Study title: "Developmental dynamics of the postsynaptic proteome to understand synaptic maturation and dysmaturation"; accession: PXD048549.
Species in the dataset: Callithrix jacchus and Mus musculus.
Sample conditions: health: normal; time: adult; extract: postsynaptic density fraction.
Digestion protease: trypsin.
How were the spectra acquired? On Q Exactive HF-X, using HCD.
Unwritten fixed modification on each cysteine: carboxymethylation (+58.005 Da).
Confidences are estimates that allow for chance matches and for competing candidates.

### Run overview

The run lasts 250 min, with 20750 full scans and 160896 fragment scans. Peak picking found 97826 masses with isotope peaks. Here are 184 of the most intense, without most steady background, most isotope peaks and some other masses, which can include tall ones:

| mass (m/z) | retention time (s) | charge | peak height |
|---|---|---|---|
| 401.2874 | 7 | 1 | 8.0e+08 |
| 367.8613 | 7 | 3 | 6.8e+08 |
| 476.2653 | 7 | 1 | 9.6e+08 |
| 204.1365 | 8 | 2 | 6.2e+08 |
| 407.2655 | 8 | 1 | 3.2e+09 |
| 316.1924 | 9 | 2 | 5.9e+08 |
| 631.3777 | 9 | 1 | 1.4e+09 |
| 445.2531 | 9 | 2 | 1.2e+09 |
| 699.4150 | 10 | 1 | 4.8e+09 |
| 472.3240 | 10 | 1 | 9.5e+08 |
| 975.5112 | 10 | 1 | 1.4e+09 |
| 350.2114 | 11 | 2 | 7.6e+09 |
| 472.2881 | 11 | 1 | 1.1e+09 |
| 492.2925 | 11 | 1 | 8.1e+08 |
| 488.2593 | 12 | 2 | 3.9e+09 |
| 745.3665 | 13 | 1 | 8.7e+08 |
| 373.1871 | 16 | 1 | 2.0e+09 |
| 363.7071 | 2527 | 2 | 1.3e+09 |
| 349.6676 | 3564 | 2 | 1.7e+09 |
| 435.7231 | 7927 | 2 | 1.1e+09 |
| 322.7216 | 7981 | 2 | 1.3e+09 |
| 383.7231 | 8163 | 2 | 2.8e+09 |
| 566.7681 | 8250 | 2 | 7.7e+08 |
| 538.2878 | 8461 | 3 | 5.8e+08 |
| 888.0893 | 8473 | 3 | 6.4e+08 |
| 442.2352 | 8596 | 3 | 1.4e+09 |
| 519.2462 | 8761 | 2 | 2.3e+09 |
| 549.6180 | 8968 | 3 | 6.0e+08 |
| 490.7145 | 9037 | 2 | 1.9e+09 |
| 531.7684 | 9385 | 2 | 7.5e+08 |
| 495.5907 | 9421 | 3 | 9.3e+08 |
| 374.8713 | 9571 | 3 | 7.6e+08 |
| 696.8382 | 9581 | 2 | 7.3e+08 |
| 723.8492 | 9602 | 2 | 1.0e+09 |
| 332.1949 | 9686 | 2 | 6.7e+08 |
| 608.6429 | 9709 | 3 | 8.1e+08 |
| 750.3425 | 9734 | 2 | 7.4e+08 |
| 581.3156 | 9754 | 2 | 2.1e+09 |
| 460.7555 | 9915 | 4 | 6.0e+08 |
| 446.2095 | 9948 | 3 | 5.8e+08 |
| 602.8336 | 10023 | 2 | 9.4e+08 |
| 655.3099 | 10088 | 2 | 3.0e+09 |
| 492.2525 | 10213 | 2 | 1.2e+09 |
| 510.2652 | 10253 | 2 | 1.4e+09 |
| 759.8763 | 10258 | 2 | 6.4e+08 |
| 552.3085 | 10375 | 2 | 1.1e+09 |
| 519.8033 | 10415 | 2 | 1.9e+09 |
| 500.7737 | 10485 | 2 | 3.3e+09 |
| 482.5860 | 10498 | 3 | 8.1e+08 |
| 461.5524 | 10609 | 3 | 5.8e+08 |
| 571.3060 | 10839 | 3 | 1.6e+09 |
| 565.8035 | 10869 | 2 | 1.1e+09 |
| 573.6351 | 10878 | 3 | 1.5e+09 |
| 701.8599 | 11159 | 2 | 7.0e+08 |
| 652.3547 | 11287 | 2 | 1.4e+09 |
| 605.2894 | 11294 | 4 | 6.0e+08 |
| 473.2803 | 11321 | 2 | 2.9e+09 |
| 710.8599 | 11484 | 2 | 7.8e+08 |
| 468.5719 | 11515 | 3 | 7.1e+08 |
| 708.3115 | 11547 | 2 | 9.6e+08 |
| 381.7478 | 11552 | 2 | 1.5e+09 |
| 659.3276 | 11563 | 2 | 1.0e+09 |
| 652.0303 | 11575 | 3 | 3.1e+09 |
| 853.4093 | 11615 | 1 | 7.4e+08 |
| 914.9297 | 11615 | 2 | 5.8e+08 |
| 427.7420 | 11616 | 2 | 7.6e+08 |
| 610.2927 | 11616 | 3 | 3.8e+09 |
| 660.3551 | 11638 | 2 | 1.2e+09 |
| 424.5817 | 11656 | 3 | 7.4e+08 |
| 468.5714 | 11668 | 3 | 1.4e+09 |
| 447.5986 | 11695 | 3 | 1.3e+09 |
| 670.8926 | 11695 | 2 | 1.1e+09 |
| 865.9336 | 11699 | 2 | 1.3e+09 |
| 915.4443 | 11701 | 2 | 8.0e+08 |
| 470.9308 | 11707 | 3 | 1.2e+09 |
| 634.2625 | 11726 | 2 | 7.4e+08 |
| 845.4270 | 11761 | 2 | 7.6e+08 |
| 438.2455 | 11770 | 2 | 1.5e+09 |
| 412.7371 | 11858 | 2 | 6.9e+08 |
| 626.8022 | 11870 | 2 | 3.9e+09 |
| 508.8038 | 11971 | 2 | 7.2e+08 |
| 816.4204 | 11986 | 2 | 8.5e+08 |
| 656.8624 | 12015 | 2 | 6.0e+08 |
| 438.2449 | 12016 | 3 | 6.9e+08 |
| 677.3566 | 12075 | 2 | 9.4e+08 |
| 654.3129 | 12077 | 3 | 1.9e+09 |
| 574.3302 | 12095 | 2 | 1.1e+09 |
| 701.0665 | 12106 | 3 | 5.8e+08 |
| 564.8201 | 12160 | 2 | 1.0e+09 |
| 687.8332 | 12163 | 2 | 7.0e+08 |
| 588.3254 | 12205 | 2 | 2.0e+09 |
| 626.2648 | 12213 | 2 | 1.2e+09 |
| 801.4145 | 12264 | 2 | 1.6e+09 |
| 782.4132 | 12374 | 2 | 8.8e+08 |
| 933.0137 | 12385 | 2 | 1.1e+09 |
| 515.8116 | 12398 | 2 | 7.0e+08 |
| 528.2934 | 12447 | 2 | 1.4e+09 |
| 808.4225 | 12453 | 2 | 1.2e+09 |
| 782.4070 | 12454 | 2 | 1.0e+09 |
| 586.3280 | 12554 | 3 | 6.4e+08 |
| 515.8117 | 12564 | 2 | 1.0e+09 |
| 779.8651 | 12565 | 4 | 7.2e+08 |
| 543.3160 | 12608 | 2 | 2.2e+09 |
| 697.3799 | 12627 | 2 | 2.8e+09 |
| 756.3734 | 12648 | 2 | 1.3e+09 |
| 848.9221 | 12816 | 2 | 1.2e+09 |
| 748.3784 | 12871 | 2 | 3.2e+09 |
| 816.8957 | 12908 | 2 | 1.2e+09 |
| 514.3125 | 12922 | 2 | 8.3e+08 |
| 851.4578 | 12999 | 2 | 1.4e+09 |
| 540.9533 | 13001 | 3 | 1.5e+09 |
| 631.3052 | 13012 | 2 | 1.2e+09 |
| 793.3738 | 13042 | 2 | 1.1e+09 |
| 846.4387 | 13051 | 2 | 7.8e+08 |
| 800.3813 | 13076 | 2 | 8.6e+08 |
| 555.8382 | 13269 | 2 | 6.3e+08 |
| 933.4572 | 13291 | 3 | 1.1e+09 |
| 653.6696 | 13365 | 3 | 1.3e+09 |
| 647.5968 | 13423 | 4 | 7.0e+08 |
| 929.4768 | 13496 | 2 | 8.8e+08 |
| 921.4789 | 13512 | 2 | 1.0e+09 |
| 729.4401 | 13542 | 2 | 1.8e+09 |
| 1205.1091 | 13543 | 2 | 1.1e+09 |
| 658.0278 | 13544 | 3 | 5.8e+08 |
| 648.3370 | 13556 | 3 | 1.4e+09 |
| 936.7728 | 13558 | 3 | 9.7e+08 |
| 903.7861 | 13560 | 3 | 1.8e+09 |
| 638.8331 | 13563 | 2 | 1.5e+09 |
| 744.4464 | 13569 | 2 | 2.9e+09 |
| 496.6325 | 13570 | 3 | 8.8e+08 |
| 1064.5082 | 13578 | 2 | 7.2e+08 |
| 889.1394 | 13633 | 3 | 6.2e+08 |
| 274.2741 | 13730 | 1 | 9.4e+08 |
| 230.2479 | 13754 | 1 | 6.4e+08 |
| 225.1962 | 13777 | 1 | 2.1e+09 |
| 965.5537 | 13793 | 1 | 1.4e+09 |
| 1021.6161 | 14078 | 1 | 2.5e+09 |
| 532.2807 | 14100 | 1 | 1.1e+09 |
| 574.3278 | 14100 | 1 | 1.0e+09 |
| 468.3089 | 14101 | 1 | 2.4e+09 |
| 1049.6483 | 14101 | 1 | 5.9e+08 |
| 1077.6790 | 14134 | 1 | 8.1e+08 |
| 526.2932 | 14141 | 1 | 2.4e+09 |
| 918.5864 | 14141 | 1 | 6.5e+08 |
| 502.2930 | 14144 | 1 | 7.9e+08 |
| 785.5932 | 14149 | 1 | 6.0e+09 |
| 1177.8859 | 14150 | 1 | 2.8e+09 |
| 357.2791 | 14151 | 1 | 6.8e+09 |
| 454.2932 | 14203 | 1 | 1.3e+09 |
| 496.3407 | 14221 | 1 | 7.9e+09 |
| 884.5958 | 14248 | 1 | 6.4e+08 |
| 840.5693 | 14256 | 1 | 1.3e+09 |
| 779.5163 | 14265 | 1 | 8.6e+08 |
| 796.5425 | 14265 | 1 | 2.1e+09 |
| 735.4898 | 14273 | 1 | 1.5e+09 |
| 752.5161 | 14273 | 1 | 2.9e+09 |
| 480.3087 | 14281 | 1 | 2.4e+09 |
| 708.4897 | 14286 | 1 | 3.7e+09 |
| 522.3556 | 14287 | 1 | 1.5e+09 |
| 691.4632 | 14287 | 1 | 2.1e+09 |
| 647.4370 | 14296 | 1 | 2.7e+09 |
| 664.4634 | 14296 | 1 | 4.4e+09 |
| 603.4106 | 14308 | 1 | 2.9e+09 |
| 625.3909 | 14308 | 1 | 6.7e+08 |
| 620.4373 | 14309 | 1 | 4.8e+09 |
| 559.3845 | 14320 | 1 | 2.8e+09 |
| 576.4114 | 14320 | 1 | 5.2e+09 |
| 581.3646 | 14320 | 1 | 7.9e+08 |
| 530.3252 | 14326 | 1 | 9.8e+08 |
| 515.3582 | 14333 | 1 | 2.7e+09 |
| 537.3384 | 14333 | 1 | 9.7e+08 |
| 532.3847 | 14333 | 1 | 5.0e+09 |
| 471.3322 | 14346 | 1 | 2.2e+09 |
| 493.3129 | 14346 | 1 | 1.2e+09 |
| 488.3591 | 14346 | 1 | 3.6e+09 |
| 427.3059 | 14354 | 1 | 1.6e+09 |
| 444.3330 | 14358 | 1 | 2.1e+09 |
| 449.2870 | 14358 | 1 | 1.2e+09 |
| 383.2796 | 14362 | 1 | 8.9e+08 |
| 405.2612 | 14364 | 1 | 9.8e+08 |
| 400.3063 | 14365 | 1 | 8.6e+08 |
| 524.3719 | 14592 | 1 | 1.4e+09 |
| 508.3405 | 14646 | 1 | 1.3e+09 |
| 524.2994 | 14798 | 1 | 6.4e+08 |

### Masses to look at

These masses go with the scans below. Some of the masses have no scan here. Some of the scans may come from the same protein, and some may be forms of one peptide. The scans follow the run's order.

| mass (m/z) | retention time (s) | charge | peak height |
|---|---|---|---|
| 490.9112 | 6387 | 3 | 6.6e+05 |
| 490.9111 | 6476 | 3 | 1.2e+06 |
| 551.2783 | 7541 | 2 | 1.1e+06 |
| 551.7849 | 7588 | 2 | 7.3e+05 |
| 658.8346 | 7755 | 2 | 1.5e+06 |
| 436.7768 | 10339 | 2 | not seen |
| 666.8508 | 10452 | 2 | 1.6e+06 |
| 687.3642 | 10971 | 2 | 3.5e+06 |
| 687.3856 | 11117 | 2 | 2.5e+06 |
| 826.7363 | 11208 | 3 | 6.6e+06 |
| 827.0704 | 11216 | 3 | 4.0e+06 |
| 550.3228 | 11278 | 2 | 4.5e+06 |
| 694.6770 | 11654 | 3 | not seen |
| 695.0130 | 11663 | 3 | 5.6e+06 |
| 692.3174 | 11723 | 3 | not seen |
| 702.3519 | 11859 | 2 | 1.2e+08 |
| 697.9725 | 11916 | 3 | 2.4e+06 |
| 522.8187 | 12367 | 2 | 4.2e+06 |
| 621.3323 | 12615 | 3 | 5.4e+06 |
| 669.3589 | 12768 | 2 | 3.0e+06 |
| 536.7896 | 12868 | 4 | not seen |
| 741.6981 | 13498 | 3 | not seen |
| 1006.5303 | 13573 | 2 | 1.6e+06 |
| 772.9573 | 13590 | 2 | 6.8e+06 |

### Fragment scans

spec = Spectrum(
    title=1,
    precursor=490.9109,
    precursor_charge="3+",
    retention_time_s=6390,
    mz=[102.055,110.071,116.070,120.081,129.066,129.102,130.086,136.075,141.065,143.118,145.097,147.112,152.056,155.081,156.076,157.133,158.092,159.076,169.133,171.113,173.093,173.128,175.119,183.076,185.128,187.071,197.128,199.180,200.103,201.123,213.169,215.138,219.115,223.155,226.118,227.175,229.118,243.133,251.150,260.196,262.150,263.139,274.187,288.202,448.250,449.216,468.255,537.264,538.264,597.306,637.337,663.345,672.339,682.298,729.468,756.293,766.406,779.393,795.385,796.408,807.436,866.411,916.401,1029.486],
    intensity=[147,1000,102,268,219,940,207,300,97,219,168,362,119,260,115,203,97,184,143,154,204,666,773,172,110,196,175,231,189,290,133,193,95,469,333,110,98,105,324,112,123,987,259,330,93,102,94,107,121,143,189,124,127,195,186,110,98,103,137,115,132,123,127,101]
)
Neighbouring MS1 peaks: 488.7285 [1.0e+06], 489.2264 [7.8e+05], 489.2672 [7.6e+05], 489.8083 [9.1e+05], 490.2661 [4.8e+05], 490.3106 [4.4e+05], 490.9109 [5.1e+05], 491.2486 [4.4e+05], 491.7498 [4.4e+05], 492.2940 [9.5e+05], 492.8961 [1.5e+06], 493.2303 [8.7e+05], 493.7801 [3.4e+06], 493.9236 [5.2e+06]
Annotated peaks: 175.119 (y1), 262.150 (y2), 448.250 (y4), 672.339 (y6), 916.401 (y8), 1029.486 (y9), 200.103 (b2), 158.092 (y1-NH3), 183.076 (b2-NH3), 102.055 (imm. E), 110.071 (imm. H)
Proposed sequence: AQEILDESHVSSR
Reliability: 0.99
Runners-up: none found

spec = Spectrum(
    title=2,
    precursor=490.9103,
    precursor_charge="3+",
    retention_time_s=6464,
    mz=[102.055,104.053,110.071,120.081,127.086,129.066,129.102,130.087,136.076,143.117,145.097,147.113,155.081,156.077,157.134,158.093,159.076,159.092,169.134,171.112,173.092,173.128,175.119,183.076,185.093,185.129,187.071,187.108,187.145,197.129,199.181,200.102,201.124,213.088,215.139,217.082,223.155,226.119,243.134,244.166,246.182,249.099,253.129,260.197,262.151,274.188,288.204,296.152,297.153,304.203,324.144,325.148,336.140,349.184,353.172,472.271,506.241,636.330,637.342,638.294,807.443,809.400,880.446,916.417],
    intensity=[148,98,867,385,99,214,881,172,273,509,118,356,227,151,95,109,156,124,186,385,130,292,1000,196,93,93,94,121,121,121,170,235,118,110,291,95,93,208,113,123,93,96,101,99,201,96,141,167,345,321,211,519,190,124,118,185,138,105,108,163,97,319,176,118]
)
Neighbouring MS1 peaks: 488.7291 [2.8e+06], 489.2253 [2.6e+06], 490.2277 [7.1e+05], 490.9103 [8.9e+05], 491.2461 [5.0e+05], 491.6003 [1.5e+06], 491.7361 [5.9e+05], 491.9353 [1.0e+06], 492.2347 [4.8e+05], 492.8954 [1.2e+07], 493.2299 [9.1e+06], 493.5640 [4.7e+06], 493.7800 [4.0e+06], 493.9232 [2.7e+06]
Same precursor as scan 1. Recurring here: scan 1's b2, y1, y2 and y8.
Annotated peaks: 175.119 (y1), 262.151 (y2), 349.184 (y3), 916.417 (y8), 200.102 (b2), 158.093 (y1-NH3), 506.241 (y9-H2O^2), 183.076 (b2-NH3), 102.055 (imm. E), 110.071 (imm. H)
Proposed sequence: AQEILDESHVSSR
Reliability: 0.90
Runners-up: none found

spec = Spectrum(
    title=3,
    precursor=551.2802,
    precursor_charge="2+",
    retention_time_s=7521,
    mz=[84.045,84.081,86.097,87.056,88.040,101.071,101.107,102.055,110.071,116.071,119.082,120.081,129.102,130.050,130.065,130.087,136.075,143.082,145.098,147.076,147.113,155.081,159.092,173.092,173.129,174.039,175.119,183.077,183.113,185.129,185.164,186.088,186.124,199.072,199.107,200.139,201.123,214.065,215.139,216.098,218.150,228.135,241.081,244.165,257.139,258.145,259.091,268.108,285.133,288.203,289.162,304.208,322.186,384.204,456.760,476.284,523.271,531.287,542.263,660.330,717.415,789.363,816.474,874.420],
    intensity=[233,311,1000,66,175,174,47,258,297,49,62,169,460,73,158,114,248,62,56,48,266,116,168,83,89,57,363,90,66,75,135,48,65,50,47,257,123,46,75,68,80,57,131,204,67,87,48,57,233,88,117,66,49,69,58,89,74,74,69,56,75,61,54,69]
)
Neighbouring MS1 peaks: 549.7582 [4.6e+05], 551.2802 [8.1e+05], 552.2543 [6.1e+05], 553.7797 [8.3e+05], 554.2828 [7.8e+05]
Annotated peaks: 147.113 (y1), 218.150 (y2), 874.420 (y8), 228.135 (b2), 129.102 (y1-H2O), 130.087 (y1-NH3), 201.123 (y2-NH3), 87.056 (a1), 200.139 (a2), 84.045 (imm. Q-NH3), 84.081 (imm. K-NH3), 86.097 (imm. L/I), 88.040 (imm. D), 101.071 (imm. Q), 101.107 (imm. K)
Proposed sequence: NLNDAIQDAK
Reliability: 0.90
Runners-up: none found

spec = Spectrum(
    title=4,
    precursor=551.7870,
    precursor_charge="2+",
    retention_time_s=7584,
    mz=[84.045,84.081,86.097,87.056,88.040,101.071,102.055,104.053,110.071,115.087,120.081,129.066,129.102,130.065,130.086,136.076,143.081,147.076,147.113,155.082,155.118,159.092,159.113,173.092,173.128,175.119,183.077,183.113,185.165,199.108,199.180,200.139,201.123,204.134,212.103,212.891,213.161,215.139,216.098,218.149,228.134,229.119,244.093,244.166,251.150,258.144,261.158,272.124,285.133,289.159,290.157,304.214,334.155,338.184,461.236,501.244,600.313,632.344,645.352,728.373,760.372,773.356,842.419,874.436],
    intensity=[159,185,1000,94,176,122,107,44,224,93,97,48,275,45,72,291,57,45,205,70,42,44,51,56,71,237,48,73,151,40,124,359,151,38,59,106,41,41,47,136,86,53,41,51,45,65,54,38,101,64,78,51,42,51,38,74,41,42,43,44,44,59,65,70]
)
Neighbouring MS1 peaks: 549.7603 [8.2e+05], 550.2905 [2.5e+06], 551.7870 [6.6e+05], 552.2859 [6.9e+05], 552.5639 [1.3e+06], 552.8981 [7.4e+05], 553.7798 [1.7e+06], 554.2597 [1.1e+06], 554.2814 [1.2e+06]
Annotated peaks: 147.113 (y1), 218.149 (y2), 461.236 (y4), 645.352 (y6), 760.372 (y7), 874.436 (y8), 228.134 (b2), 129.102 (y1-H2O), 130.086 (y1-NH3), 201.123 (y2-NH3), 87.056 (a1), 200.139 (a2), 84.045 (imm. Q-NH3), 84.081 (imm. K-NH3), 86.097 (imm. L/I), 88.040 (imm. D), 101.071 (imm. Q)
Proposed sequence: NLNDAIQDAK via the M+1 peak
Reliability: 0.90
Runners-up: none found

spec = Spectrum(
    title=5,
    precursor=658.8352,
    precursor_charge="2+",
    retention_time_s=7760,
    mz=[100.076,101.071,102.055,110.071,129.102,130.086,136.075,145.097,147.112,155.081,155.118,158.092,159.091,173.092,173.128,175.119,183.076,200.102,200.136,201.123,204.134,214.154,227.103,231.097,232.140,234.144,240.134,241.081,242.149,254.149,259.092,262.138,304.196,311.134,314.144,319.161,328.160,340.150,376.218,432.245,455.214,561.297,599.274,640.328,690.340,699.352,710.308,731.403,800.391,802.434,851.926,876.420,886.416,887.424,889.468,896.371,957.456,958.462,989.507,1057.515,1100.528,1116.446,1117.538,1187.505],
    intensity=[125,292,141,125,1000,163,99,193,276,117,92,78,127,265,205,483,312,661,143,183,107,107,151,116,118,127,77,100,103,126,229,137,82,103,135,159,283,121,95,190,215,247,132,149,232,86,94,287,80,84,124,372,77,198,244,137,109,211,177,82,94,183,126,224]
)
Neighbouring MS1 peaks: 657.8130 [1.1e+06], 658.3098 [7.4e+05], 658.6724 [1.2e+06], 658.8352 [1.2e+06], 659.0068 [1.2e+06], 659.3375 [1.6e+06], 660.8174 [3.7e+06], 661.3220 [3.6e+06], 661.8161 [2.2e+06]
Annotated peaks: 147.112 (y1), 234.144 (y2), 376.218 (y4), 561.297 (y6), 690.340 (y7), 876.420 (y8), 989.507 (y9), 200.102 (b2), 328.160 (b3), 129.102 (y1-H2O), 130.086 (y1-NH3), 1100.528 (y10-NH3), 183.076 (b2-NH3), 311.134 (b3-NH3), 101.071 (imm. Q), 102.055 (imm. E), 159.091 (imm. W)
Proposed sequence: AQQLWEGQAASK
Reliability: 0.99
Runners-up: none found

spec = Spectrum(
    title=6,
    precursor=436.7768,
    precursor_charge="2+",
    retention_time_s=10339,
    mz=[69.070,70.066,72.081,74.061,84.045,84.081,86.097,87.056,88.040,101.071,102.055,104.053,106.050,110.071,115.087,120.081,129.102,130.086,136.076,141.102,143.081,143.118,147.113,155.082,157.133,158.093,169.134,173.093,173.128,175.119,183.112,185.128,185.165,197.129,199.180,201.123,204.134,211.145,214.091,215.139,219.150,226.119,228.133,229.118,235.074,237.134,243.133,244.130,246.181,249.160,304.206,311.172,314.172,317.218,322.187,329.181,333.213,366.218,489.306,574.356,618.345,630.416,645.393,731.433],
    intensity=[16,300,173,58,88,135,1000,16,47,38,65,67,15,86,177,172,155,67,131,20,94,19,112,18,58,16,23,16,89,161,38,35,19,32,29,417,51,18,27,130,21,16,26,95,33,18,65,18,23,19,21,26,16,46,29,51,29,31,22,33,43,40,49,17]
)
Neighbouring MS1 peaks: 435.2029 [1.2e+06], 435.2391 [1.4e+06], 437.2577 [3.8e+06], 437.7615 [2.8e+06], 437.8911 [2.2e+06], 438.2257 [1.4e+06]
Annotated peaks: 147.113 (y1), 246.181 (y2), 333.213 (y3), 630.416 (y6), 243.133 (b2), 314.172 (b3), 129.102 (y1-H2O), 130.086 (y1-NH3), 215.139 (a2), 72.081 (imm. V), 84.045 (imm. E-H2O), 84.081 (imm. K-NH3), 86.097 (imm. L/I), 102.055 (imm. E)
Proposed sequence: LEALLSVK
Reliability: 0.95
Runners-up: none found

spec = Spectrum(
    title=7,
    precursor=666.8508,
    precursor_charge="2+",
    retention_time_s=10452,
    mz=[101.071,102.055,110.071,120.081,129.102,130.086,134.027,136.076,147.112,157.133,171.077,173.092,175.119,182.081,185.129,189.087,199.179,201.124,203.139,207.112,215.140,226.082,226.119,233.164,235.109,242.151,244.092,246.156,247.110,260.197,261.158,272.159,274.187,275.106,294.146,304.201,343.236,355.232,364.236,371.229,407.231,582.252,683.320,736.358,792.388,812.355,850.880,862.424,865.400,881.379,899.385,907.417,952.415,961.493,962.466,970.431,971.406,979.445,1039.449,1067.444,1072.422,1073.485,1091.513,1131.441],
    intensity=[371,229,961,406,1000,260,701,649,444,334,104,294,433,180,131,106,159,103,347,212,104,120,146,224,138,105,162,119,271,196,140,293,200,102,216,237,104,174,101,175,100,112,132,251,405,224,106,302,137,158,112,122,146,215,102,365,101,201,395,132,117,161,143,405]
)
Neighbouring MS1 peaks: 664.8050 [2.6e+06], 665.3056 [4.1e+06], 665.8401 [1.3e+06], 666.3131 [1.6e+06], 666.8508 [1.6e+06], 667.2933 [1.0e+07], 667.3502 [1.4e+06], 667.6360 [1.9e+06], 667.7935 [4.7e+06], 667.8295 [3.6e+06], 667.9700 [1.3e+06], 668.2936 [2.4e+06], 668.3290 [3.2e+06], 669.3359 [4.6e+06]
Annotated peaks: 147.112 (y1), 260.197 (y2), 962.466 (y8), 1091.513 (y9), 371.229 (b3), 129.102 (y1-H2O), 130.086 (y1-NH3), 343.236 (a3), 102.055 (imm. E)
Proposed sequence: KLEDTLEEDIK
Reliability: 0.60
Runners-up: none found

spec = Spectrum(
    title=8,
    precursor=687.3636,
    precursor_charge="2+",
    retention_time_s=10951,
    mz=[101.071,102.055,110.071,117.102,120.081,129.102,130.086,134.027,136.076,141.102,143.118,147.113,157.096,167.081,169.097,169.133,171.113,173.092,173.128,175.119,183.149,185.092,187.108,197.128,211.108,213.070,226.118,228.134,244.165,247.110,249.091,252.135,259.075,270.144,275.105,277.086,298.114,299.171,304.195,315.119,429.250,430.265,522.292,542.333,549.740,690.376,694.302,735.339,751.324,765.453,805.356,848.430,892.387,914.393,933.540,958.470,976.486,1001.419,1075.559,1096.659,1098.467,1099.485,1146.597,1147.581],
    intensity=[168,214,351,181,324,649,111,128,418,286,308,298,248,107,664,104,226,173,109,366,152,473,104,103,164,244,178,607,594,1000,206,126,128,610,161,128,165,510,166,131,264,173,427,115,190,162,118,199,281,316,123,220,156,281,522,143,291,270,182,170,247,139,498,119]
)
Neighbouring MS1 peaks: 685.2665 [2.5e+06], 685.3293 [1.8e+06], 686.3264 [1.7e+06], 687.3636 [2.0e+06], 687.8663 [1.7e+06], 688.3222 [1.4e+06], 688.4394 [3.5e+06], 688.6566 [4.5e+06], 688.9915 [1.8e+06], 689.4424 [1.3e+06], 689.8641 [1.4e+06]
Annotated peaks: 175.119 (y1), 735.339 (y6), 848.430 (y7), 976.486 (y8), 1075.559 (y9), 1146.597 (y10), 228.134 (b2), 299.171 (b3), 429.250 (y4-NH3), 958.470 (y8-H2O), 211.108 (b2-NH3), 101.071 (imm. Q)
Proposed sequence: VQAVQLCQSALR
Reliability: 0.99
Runners-up: none found

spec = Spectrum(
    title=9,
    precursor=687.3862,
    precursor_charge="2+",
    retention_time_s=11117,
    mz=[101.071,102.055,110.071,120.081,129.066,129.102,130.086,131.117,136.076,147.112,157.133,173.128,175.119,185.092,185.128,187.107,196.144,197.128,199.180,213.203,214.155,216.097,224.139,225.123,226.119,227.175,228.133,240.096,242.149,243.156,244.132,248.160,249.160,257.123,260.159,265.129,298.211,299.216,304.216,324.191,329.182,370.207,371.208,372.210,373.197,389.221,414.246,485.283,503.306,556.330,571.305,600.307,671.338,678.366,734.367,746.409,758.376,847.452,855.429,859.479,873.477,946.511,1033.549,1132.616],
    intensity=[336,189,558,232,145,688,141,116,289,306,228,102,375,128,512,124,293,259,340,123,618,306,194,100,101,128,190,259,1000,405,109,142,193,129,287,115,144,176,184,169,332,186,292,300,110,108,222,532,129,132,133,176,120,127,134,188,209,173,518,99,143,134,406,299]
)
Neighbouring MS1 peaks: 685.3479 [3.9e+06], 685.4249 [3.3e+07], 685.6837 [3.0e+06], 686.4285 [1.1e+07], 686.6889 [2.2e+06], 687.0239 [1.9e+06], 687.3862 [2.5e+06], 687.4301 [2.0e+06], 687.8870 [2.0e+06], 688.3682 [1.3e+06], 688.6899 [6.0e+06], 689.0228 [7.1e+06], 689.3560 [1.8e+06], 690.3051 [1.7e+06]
Annotated peaks: 147.112 (y1), 248.160 (y2), 746.409 (y6), 859.479 (y7), 946.511 (y8), 1033.549 (y9), 1132.616 (y10), 242.149 (b2), 129.102 (y1-H2O), 130.086 (y1-NH3), 224.139 (b2-H2O), 225.123 (b2-NH3), 324.191 (b3-NH3), 101.071 (a1), 214.155 (a2), 329.182 (SIQ internal), 102.055 (imm. E)
Proposed sequence: QIVSSIQEQITK
Reliability: 0.99
Runners-up: none found

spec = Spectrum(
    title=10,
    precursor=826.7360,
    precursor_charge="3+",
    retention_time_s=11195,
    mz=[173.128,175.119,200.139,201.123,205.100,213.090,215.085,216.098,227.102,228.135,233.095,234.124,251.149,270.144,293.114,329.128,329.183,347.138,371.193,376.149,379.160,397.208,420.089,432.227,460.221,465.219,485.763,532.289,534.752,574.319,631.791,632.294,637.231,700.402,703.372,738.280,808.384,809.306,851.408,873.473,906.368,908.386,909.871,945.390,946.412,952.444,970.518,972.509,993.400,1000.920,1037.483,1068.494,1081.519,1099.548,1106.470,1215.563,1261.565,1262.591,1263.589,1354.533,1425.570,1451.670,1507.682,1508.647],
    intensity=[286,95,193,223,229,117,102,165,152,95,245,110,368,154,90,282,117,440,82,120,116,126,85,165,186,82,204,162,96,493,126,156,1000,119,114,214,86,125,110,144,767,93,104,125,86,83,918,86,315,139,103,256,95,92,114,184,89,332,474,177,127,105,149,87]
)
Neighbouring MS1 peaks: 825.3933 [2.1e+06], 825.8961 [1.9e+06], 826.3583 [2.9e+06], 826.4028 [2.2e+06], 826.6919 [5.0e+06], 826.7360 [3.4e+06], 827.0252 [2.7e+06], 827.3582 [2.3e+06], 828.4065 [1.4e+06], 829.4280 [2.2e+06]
Annotated peaks: 574.319 (y6), 703.372 (y7), 873.473 (y9), 970.518 (y10), 485.763 (y10^2), 1099.548 (y11), 251.149 (b2), 1068.494 (b10), 534.752 (b10^2), 1215.563 (b11), 1507.682 (b13), 952.444 (b17^2), 200.139 (y2-H2O), 201.123 (y2-NH3), 397.208 (EPGL internal)
Proposed sequence: IHPSTSTSQEFYEPGLEPSATAK via the M+1 peak
Reliability: 0.90
Runners-up: none found

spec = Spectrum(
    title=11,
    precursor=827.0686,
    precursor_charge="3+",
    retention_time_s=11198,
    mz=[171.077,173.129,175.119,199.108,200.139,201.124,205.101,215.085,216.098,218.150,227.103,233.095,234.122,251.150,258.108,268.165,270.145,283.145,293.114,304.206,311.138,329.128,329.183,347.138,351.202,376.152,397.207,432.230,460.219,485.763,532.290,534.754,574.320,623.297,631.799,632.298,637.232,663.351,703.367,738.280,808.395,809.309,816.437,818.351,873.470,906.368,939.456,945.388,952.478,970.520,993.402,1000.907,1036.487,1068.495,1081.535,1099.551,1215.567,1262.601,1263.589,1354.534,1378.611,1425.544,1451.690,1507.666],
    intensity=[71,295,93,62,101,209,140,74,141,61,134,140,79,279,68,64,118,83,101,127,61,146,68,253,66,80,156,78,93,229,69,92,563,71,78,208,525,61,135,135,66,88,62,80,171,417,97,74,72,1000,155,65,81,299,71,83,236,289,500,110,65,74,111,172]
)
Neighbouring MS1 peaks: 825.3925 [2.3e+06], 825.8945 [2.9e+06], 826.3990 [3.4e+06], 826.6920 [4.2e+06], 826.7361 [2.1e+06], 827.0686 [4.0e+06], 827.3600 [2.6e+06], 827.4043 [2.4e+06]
Annotated peaks: 218.150 (y2), 574.320 (y6), 703.367 (y7), 816.437 (y8), 873.470 (y9), 970.520 (y10), 485.763 (y10^2), 1099.551 (y11), 251.150 (b2), 939.456 (b9), 1068.495 (b10), 534.754 (b10^2), 1215.567 (b11), 1378.611 (b12), 1507.666 (b13), 200.139 (y2-H2O), 201.124 (y2-NH3), 623.297 (y12-NH3^2), 268.165 (PGL internal), 397.207 (EPGL internal)
Proposed sequence: IHPSTSTSQEFYEPGLEPSATAK via the M+2 peak
Reliability: 0.99
Runners-up: none found

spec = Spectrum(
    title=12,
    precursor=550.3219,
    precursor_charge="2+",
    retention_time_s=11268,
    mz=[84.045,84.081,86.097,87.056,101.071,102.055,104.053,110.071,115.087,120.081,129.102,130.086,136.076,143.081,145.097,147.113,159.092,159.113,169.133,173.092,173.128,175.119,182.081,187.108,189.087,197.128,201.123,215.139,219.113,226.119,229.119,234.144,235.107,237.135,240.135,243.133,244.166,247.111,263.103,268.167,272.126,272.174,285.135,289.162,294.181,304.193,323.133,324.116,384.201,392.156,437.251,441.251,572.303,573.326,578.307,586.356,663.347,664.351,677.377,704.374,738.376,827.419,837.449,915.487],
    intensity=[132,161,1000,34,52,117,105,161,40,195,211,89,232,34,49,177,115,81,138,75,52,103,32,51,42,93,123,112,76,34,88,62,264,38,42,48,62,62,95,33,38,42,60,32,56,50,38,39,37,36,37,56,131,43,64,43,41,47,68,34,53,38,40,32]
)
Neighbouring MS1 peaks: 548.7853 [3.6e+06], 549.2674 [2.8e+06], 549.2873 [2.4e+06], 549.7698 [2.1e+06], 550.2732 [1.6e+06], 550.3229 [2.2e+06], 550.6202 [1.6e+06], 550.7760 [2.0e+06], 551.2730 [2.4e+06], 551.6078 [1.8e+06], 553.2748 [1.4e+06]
Annotated peaks: 147.113 (y1), 244.166 (y2), 586.356 (y6), 173.092 (b2), 129.102 (y1-H2O), 130.086 (y1-NH3), 268.167 (b3-H2O), 145.097 (a2), 84.081 (imm. K-NH3), 86.097 (imm. L/I)
Proposed sequence: ATLDIALGTPK
Reliability: 0.90
Runners-up: none found

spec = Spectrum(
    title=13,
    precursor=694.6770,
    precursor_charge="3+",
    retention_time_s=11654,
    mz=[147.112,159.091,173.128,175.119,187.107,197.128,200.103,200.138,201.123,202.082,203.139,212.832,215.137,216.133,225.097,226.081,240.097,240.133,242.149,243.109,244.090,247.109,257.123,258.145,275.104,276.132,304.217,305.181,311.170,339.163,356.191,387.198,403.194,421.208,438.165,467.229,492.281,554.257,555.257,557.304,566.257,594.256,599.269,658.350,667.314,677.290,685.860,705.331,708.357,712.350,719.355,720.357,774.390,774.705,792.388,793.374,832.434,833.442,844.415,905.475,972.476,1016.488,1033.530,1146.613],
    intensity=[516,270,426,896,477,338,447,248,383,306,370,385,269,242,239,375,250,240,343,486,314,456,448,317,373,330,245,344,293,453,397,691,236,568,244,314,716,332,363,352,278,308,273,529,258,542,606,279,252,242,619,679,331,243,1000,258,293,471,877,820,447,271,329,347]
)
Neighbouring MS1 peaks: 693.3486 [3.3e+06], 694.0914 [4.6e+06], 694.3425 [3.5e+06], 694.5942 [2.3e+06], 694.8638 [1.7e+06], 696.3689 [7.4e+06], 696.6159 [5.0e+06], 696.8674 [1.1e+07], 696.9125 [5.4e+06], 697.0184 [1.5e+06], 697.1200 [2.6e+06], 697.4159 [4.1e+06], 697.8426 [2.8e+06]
Annotated peaks: 175.119 (y1), 387.198 (y3), 557.304 (y5), 658.350 (y6), 844.415 (y8), 972.476 (y9), 187.107 (a2)
Proposed sequence: DVQQQIAQAQQGETGLPDR
Reliability: 0.90
Runners-up: none found

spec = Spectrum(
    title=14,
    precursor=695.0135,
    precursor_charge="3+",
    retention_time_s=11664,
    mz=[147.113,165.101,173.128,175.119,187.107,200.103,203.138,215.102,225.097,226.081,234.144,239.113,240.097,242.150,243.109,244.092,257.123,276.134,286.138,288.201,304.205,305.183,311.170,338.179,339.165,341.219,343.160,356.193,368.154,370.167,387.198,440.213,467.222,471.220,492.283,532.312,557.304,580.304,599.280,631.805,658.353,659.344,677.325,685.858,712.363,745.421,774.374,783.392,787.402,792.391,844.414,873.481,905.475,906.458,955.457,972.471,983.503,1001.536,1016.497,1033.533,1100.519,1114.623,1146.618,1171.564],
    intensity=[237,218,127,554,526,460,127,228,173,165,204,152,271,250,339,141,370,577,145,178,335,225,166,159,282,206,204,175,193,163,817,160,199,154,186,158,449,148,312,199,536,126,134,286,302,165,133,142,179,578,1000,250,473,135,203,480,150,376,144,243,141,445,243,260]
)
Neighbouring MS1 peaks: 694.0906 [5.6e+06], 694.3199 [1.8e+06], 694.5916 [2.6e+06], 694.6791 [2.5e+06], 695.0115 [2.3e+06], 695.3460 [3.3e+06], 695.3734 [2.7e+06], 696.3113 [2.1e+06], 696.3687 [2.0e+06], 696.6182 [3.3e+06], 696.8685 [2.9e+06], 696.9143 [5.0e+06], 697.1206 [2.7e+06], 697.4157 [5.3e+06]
Annotated peaks: 175.119 (y1), 387.198 (y3), 557.304 (y5), 658.353 (y6), 787.402 (y7), 844.414 (y8), 972.471 (y9), 1100.519 (y10), 1171.564 (y11), 215.102 (b2), 343.160 (b3), 471.220 (b4), 599.280 (b5), 712.363 (b6), 783.392 (b7), 370.167 (y3-NH3), 955.457 (y9-NH3), 677.325 (y13-NH3^2), 187.107 (a2), 356.193 (VQQ internal)
Proposed sequence: DVQQQIAQAQQGETGLPDR via the M+1 peak
Reliability: 0.99
Runners-up: none found

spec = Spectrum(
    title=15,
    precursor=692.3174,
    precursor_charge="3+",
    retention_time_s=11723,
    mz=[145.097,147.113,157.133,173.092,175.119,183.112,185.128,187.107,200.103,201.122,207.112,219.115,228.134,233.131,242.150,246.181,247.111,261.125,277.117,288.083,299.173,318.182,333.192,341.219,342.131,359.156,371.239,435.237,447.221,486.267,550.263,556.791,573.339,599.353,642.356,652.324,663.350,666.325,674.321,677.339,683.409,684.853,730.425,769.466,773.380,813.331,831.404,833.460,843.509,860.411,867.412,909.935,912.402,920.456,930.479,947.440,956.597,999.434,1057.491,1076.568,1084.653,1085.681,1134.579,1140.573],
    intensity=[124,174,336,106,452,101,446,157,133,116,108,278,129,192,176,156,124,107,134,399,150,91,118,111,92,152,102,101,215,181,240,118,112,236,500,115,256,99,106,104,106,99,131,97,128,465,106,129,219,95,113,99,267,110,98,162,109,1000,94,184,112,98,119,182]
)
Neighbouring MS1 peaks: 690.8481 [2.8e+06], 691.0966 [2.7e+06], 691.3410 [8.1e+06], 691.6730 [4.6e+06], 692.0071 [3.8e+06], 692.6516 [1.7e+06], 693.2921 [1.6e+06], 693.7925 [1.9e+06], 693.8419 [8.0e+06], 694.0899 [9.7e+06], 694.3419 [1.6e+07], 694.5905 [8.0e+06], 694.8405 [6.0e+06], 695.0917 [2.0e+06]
Annotated peaks: 175.119 (y1), 435.237 (y3), 550.263 (y4), 663.350 (y5), 833.460 (y7), 920.456 (b8), 371.239 (y3-CH4SO), 486.267 (y4-CH4SO), 599.353 (y5-CH4SO)
Proposed sequence: LIHENQGQCCGLIDLM[Oxidation]R
Reliability: 0.90
Runners-up: none found
Likely co-fragmented peptide: GDDVSVCQWYR/2 at m/z 693.29, with 288.083 (b3), 813.331 (y5), 912.402 (y6), 999.434 (y7)

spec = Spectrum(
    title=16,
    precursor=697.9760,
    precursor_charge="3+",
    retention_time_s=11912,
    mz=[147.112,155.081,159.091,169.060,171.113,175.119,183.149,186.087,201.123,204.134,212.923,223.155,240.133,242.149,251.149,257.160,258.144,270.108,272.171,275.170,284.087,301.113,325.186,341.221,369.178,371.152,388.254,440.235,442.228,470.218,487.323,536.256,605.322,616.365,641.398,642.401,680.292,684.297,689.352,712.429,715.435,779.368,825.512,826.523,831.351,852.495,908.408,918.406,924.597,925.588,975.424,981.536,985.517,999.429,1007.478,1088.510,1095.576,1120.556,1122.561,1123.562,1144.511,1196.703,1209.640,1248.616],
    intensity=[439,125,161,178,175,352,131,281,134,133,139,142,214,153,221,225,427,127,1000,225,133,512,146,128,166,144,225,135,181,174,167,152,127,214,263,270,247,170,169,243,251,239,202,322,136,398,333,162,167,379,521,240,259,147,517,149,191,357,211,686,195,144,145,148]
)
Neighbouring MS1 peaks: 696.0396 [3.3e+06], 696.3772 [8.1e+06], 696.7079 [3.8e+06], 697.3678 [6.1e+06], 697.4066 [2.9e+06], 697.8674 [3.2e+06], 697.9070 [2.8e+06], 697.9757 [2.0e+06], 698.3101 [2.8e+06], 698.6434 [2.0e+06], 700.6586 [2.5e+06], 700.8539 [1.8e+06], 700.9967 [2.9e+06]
Annotated peaks: 175.119 (y1), 440.235 (y3), 918.406 (y7), 975.424 (y8), 1088.510 (y9)
Proposed sequence: QALQDCASELGSFEDQHR
Reliability: 0.90
Runners-up: none found

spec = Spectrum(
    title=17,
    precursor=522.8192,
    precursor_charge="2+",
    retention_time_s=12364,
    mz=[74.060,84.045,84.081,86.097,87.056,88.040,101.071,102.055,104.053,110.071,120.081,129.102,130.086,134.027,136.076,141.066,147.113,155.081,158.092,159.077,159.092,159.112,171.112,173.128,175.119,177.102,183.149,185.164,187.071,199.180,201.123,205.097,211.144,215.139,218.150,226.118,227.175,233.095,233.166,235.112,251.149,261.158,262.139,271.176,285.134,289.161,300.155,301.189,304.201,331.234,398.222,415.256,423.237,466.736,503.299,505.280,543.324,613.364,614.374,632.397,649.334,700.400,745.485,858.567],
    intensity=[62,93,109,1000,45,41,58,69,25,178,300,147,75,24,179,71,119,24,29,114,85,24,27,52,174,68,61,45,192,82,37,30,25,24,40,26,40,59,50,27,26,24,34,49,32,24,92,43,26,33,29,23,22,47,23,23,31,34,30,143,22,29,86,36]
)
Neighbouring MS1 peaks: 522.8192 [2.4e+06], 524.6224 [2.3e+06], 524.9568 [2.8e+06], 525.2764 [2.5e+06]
Annotated peaks: 147.113 (y1), 218.150 (y2), 331.234 (y3), 632.397 (y6), 745.485 (y7), 858.567 (y8), 187.071 (b2), 300.155 (b3), 129.102 (y1-H2O), 130.086 (y1-NH3), 201.123 (y2-NH3), 159.077 (a2), 199.180 (LL-CO internal), 215.139 (TL internal), 227.175 (LL internal), 415.256 (LLST internal), 74.060 (imm. T), 84.045 (imm. E-H2O), 84.081 (imm. K-NH3), 86.097 (imm. L/I), 102.055 (imm. E)
Proposed sequence: GELLSTLLAK
Reliability: 0.99
Runners-up: none found

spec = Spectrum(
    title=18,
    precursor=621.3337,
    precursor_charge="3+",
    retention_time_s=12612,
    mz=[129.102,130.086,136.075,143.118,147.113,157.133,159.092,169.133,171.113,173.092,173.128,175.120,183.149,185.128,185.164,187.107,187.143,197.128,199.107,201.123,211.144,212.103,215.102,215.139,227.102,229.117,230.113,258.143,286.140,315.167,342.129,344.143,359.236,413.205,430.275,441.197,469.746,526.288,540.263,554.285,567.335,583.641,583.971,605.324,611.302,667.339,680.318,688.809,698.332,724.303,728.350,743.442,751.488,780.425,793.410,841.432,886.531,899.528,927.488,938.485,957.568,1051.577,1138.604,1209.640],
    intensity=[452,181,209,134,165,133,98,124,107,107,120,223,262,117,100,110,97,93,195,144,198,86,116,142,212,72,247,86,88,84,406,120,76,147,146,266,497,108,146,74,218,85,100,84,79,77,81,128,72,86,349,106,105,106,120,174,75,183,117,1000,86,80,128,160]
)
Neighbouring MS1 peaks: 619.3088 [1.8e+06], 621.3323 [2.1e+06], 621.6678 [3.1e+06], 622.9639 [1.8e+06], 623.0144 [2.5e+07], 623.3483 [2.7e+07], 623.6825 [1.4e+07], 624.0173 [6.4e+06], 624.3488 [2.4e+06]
Annotated peaks: 175.120 (y1), 359.236 (y3), 430.275 (y4), 567.335 (y5), 728.350 (y6), 841.432 (y7), 938.485 (y8), 469.746 (y8^2), 1051.577 (y9), 526.288 (y9^2), 1138.604 (y10), 1209.640 (y11), 605.324 (y11^2), 583.641 (y16^3), 211.144 (b2), 554.285 (b5), 793.410 (b8-H2O), 183.149 (a2), 258.143 (VAS internal), 342.129 (PED internal), 344.143 (EDV internal), 441.197 (PEDV internal), 540.263 (PEDVV internal), 611.302 (PEDVVA internal), 583.971 (y16^3 iso1)
Proposed sequence: IPEDVVASLPLCHAALR
Reliability: 0.99
Runners-up: none found

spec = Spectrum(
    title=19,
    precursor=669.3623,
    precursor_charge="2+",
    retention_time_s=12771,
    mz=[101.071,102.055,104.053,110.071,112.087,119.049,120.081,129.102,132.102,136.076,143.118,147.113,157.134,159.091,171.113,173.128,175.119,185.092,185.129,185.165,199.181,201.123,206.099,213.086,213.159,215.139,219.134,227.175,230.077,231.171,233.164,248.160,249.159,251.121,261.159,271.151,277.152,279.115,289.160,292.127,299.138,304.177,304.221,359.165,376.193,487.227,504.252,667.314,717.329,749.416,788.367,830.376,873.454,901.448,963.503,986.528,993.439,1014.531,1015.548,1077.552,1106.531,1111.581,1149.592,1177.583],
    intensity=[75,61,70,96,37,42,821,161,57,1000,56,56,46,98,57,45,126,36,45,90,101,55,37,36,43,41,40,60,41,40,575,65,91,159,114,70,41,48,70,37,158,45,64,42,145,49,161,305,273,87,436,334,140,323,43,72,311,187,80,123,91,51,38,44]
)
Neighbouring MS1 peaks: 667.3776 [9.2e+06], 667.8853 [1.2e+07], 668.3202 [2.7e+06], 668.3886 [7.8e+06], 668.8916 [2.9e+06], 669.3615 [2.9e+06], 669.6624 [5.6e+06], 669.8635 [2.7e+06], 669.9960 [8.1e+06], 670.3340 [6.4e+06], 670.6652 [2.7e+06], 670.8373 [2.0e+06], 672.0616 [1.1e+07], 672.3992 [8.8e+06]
Annotated peaks: 147.113 (y1), 248.160 (y2), 749.416 (y6), 963.503 (y8), 1077.552 (y9), 261.159 (b2), 129.102 (y1-H2O), 233.164 (a2), 120.081 (imm. F), 159.091 (imm. W)
Proposed sequence: FINDVTTWLTK
Reliability: 0.90
Runners-up: none found
Likely co-fragmented peptide: NRPSFDAILYYYQSGGR/3 at m/z 669.66, with 175.119 (y1), 271.151 (b2), 289.160 (y3), 376.193 (y4), 504.252 (y5), 667.314 (y6), 717.329 (b6), 788.367 (b7), 830.376 (y7), 901.448 (b8), 993.439 (y8), 1014.531 (b9)

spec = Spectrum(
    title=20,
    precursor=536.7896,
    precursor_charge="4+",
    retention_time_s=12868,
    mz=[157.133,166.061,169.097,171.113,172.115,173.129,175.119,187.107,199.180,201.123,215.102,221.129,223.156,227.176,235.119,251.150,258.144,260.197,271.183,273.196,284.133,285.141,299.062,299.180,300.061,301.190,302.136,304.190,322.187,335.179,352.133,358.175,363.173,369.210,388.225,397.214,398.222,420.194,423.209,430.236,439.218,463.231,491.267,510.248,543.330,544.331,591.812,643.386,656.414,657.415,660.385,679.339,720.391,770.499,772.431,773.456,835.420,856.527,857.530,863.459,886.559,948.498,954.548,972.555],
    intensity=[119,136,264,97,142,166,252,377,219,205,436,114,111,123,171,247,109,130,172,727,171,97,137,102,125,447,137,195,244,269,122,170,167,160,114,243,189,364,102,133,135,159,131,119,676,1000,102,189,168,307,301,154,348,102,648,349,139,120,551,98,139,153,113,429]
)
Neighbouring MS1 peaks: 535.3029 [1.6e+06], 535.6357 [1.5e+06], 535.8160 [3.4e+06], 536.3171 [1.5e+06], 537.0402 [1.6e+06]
Annotated peaks: 439.218 (y3), 510.248 (y4), 720.391 (y6), 835.420 (y7), 948.498 (y8), 591.812 (y10^2), 171.113 (b2), 258.144 (y2-H2O)
Proposed sequence: VAIHLEDLAPHLDPLAYEK
Reliability: 0.90
Runners-up: none found
Likely co-fragmented peptide: VDSLIPWIK/2 at m/z 535.82, with 215.102 (b2), 260.197 (y2), 302.136 (b3), 543.330 (y4), 656.414 (y5), 856.527 (y7)

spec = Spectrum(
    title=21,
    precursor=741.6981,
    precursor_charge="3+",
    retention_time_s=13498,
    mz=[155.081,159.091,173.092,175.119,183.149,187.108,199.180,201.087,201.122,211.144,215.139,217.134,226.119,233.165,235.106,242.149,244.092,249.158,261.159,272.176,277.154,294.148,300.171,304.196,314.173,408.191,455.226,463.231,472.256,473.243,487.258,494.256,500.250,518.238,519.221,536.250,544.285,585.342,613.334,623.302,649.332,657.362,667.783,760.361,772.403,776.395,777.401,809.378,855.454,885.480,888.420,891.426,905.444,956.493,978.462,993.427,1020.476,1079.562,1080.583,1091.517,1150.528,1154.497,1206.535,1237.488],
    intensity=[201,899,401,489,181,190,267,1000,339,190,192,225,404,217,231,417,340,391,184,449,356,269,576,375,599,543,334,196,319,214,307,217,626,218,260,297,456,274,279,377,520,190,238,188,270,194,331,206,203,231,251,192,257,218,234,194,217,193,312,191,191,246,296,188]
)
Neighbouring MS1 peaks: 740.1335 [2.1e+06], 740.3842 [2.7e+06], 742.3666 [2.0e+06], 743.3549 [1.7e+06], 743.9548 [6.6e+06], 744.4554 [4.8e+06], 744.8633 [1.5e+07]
Annotated peaks: 294.148 (y2), 408.191 (y3), 536.250 (y4), 649.332 (y5), 777.401 (y6), 905.444 (y7), 1020.476 (y8), 1091.517 (y9), 1206.535 (y10), 201.087 (b2), 314.173 (b3), 500.250 (b4), 613.334 (b5), 776.395 (b6), 518.238 (y4-H2O), 519.221 (y4-NH3), 760.361 (y6-NH3), 888.420 (y7-NH3), 173.092 (a2), 472.256 (a4), 585.342 (a5), 463.231 (WIY internal), 159.091 (imm. W)
Proposed sequence: AELWIYLQDADQQLQNM[Oxidation]K
Reliability: 0.99
Runners-up: none found

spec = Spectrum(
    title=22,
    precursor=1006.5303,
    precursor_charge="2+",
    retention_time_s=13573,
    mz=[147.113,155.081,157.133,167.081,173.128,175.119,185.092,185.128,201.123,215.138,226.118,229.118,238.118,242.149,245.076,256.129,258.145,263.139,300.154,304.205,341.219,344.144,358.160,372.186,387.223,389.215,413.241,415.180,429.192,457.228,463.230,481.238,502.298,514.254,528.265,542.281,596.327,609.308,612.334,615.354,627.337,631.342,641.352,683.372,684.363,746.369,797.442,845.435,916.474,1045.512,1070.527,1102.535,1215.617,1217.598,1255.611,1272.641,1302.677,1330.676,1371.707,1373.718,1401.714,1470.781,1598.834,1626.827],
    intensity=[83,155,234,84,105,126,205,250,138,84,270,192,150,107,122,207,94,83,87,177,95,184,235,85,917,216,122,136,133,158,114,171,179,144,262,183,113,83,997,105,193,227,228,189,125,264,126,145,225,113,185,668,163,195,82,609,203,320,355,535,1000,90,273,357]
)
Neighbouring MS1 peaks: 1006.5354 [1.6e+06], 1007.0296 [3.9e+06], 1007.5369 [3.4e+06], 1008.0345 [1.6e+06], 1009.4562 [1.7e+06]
Annotated peaks: 147.113 (y1), 389.215 (y3), 502.298 (y4), 631.342 (y5), 746.369 (y6), 845.435 (y7), 916.474 (y8), 1045.512 (y9), 1102.535 (y10), 1215.617 (y11), 1272.641 (y12), 1371.707 (y13), 1470.781 (y14), 185.128 (b2), 413.241 (b4), 542.281 (b5), 641.352 (b6), 797.442 (b8), 258.145 (y2-NH3), 372.186 (y3-NH3), 514.254 (y9-H2O^2), 1255.611 (y12-NH3), 157.133 (a2), 300.154 (LGE internal), 344.144 (DEV internal), 358.160 (LDE internal), 415.180 (EAVD internal), 457.228 (LDEV internal)
Proposed sequence: AILDEVVGLGEAVDELNQK
Reliability: 0.99
Runners-up: none found

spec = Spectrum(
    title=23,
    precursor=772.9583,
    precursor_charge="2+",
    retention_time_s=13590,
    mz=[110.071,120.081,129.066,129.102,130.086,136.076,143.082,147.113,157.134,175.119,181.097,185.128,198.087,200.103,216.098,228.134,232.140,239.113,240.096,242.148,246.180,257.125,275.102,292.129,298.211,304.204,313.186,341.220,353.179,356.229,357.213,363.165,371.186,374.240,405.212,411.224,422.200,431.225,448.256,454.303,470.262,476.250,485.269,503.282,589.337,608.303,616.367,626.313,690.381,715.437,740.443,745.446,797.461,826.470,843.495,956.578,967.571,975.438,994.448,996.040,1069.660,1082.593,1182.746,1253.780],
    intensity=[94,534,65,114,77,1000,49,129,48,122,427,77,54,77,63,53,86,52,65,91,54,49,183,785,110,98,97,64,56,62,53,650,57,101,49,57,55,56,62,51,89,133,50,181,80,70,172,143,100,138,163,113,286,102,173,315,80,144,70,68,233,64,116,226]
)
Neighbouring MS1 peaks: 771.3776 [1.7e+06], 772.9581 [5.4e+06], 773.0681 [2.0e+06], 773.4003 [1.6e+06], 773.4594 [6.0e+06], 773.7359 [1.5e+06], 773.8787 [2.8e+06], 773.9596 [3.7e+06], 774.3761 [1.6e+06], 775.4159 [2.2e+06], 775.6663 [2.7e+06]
Annotated peaks: 147.113 (y1), 246.180 (y2), 374.240 (y3), 503.282 (y4), 616.367 (y5), 715.437 (y6), 843.495 (y7), 956.578 (y8), 1069.660 (y9), 1182.746 (y10), 1253.780 (y11), 292.129 (b2), 363.165 (b3), 476.250 (b4), 589.337 (b5), 129.102 (y1-H2O), 130.086 (y1-NH3), 356.229 (y3-H2O), 357.213 (y3-NH3), 485.269 (y4-H2O), 826.470 (y7-NH3), 275.102 (b2-NH3), 448.256 (a4), 157.134 (AL-CO internal), 185.128 (AL internal), 200.103 (QA internal), 228.134 (QV internal), 242.148 (LQ internal), 298.211 (ALL internal), 313.186 (QAL internal), 341.220 (LQV internal), 454.303 (LLQV internal), 470.262 (QVLE internal), 136.076 (imm. Y)
Proposed sequence: YQALLLQVLEQVK
Reliability: 0.99
Runners-up: none found

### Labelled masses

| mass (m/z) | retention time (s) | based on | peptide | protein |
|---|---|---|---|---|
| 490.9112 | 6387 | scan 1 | AQEILDESHVSSR | SYNE1 |
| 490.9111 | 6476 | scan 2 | AQEILDESHVSSR | SYNE1 |
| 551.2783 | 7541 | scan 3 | NLNDAIQDAK | SYNE1 |
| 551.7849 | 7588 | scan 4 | NLNDAIQDAK via the M+1 peak | SYNE1 |
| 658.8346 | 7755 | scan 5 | AQQLWEGQAASK | SYNE1 |
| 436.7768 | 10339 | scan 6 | LEALLSVK | SYNE1 |
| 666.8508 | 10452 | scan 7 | KLEDTLEEDIK (uncertain) | SYNE1, if the peptide is right |
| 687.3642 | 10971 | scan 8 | VQAVQLCQSALR | SYNE1 |
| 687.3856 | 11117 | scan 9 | QIVSSIQEQITK | SYNE1 |
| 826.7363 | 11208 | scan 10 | IHPSTSTSQEFYEPGLEPSATAK via the M+1 peak | SYNE1 |
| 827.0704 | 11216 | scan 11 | IHPSTSTSQEFYEPGLEPSATAK via the M+2 peak | SYNE1 |
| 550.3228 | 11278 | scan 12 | ATLDIALGTPK | SYNE1 |
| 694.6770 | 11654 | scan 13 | DVQQQIAQAQQGETGLPDR | SYNE1 |
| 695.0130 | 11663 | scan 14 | DVQQQIAQAQQGETGLPDR via the M+1 peak | SYNE1 |
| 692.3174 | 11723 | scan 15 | LIHENQGQCCGLIDLM[Oxidation]R | SYNE1 |
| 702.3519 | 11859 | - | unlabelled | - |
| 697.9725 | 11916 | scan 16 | QALQDCASELGSFEDQHR | SYNE1 |
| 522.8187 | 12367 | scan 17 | GELLSTLLAK | SYNE1 |
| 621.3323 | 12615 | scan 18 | IPEDVVASLPLCHAALR | SYNE1 |
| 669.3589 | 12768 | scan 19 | FINDVTTWLTK | SYNE1 |
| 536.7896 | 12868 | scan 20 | VAIHLEDLAPHLDPLAYEK | SYNE1 |
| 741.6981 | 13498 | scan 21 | AELWIYLQDADQQLQNM[Oxidation]K | SYNE1 |
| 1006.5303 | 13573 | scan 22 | AILDEVVGLGEAVDELNQK | SYNE1 |
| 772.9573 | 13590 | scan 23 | YQALLLQVLEQVK | SYNE1 |

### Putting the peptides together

- Scans 1, 2, 3, 4, 5, 6, 8, 9, 10, 11, 12, 13, 14, 15, 16, 17, 18, 19, 20, 21, 22 and 23: 18 peptides of Nesprin-1 (SYNE1, U3E960). These scans cover residues 1291-1309, 1908-1917, 2073-2089, 2312-2322, 2480-2491, 2508-2525, 3128-3137, 3237-3248, 3323-3330, 3662-3674, 3686-3698, 4140-4157, 4718-4736, 4835-4853, 5686-5714, 5914-5936 and 6104-6114 of its 8797 residues. Scan 7 may belong here too.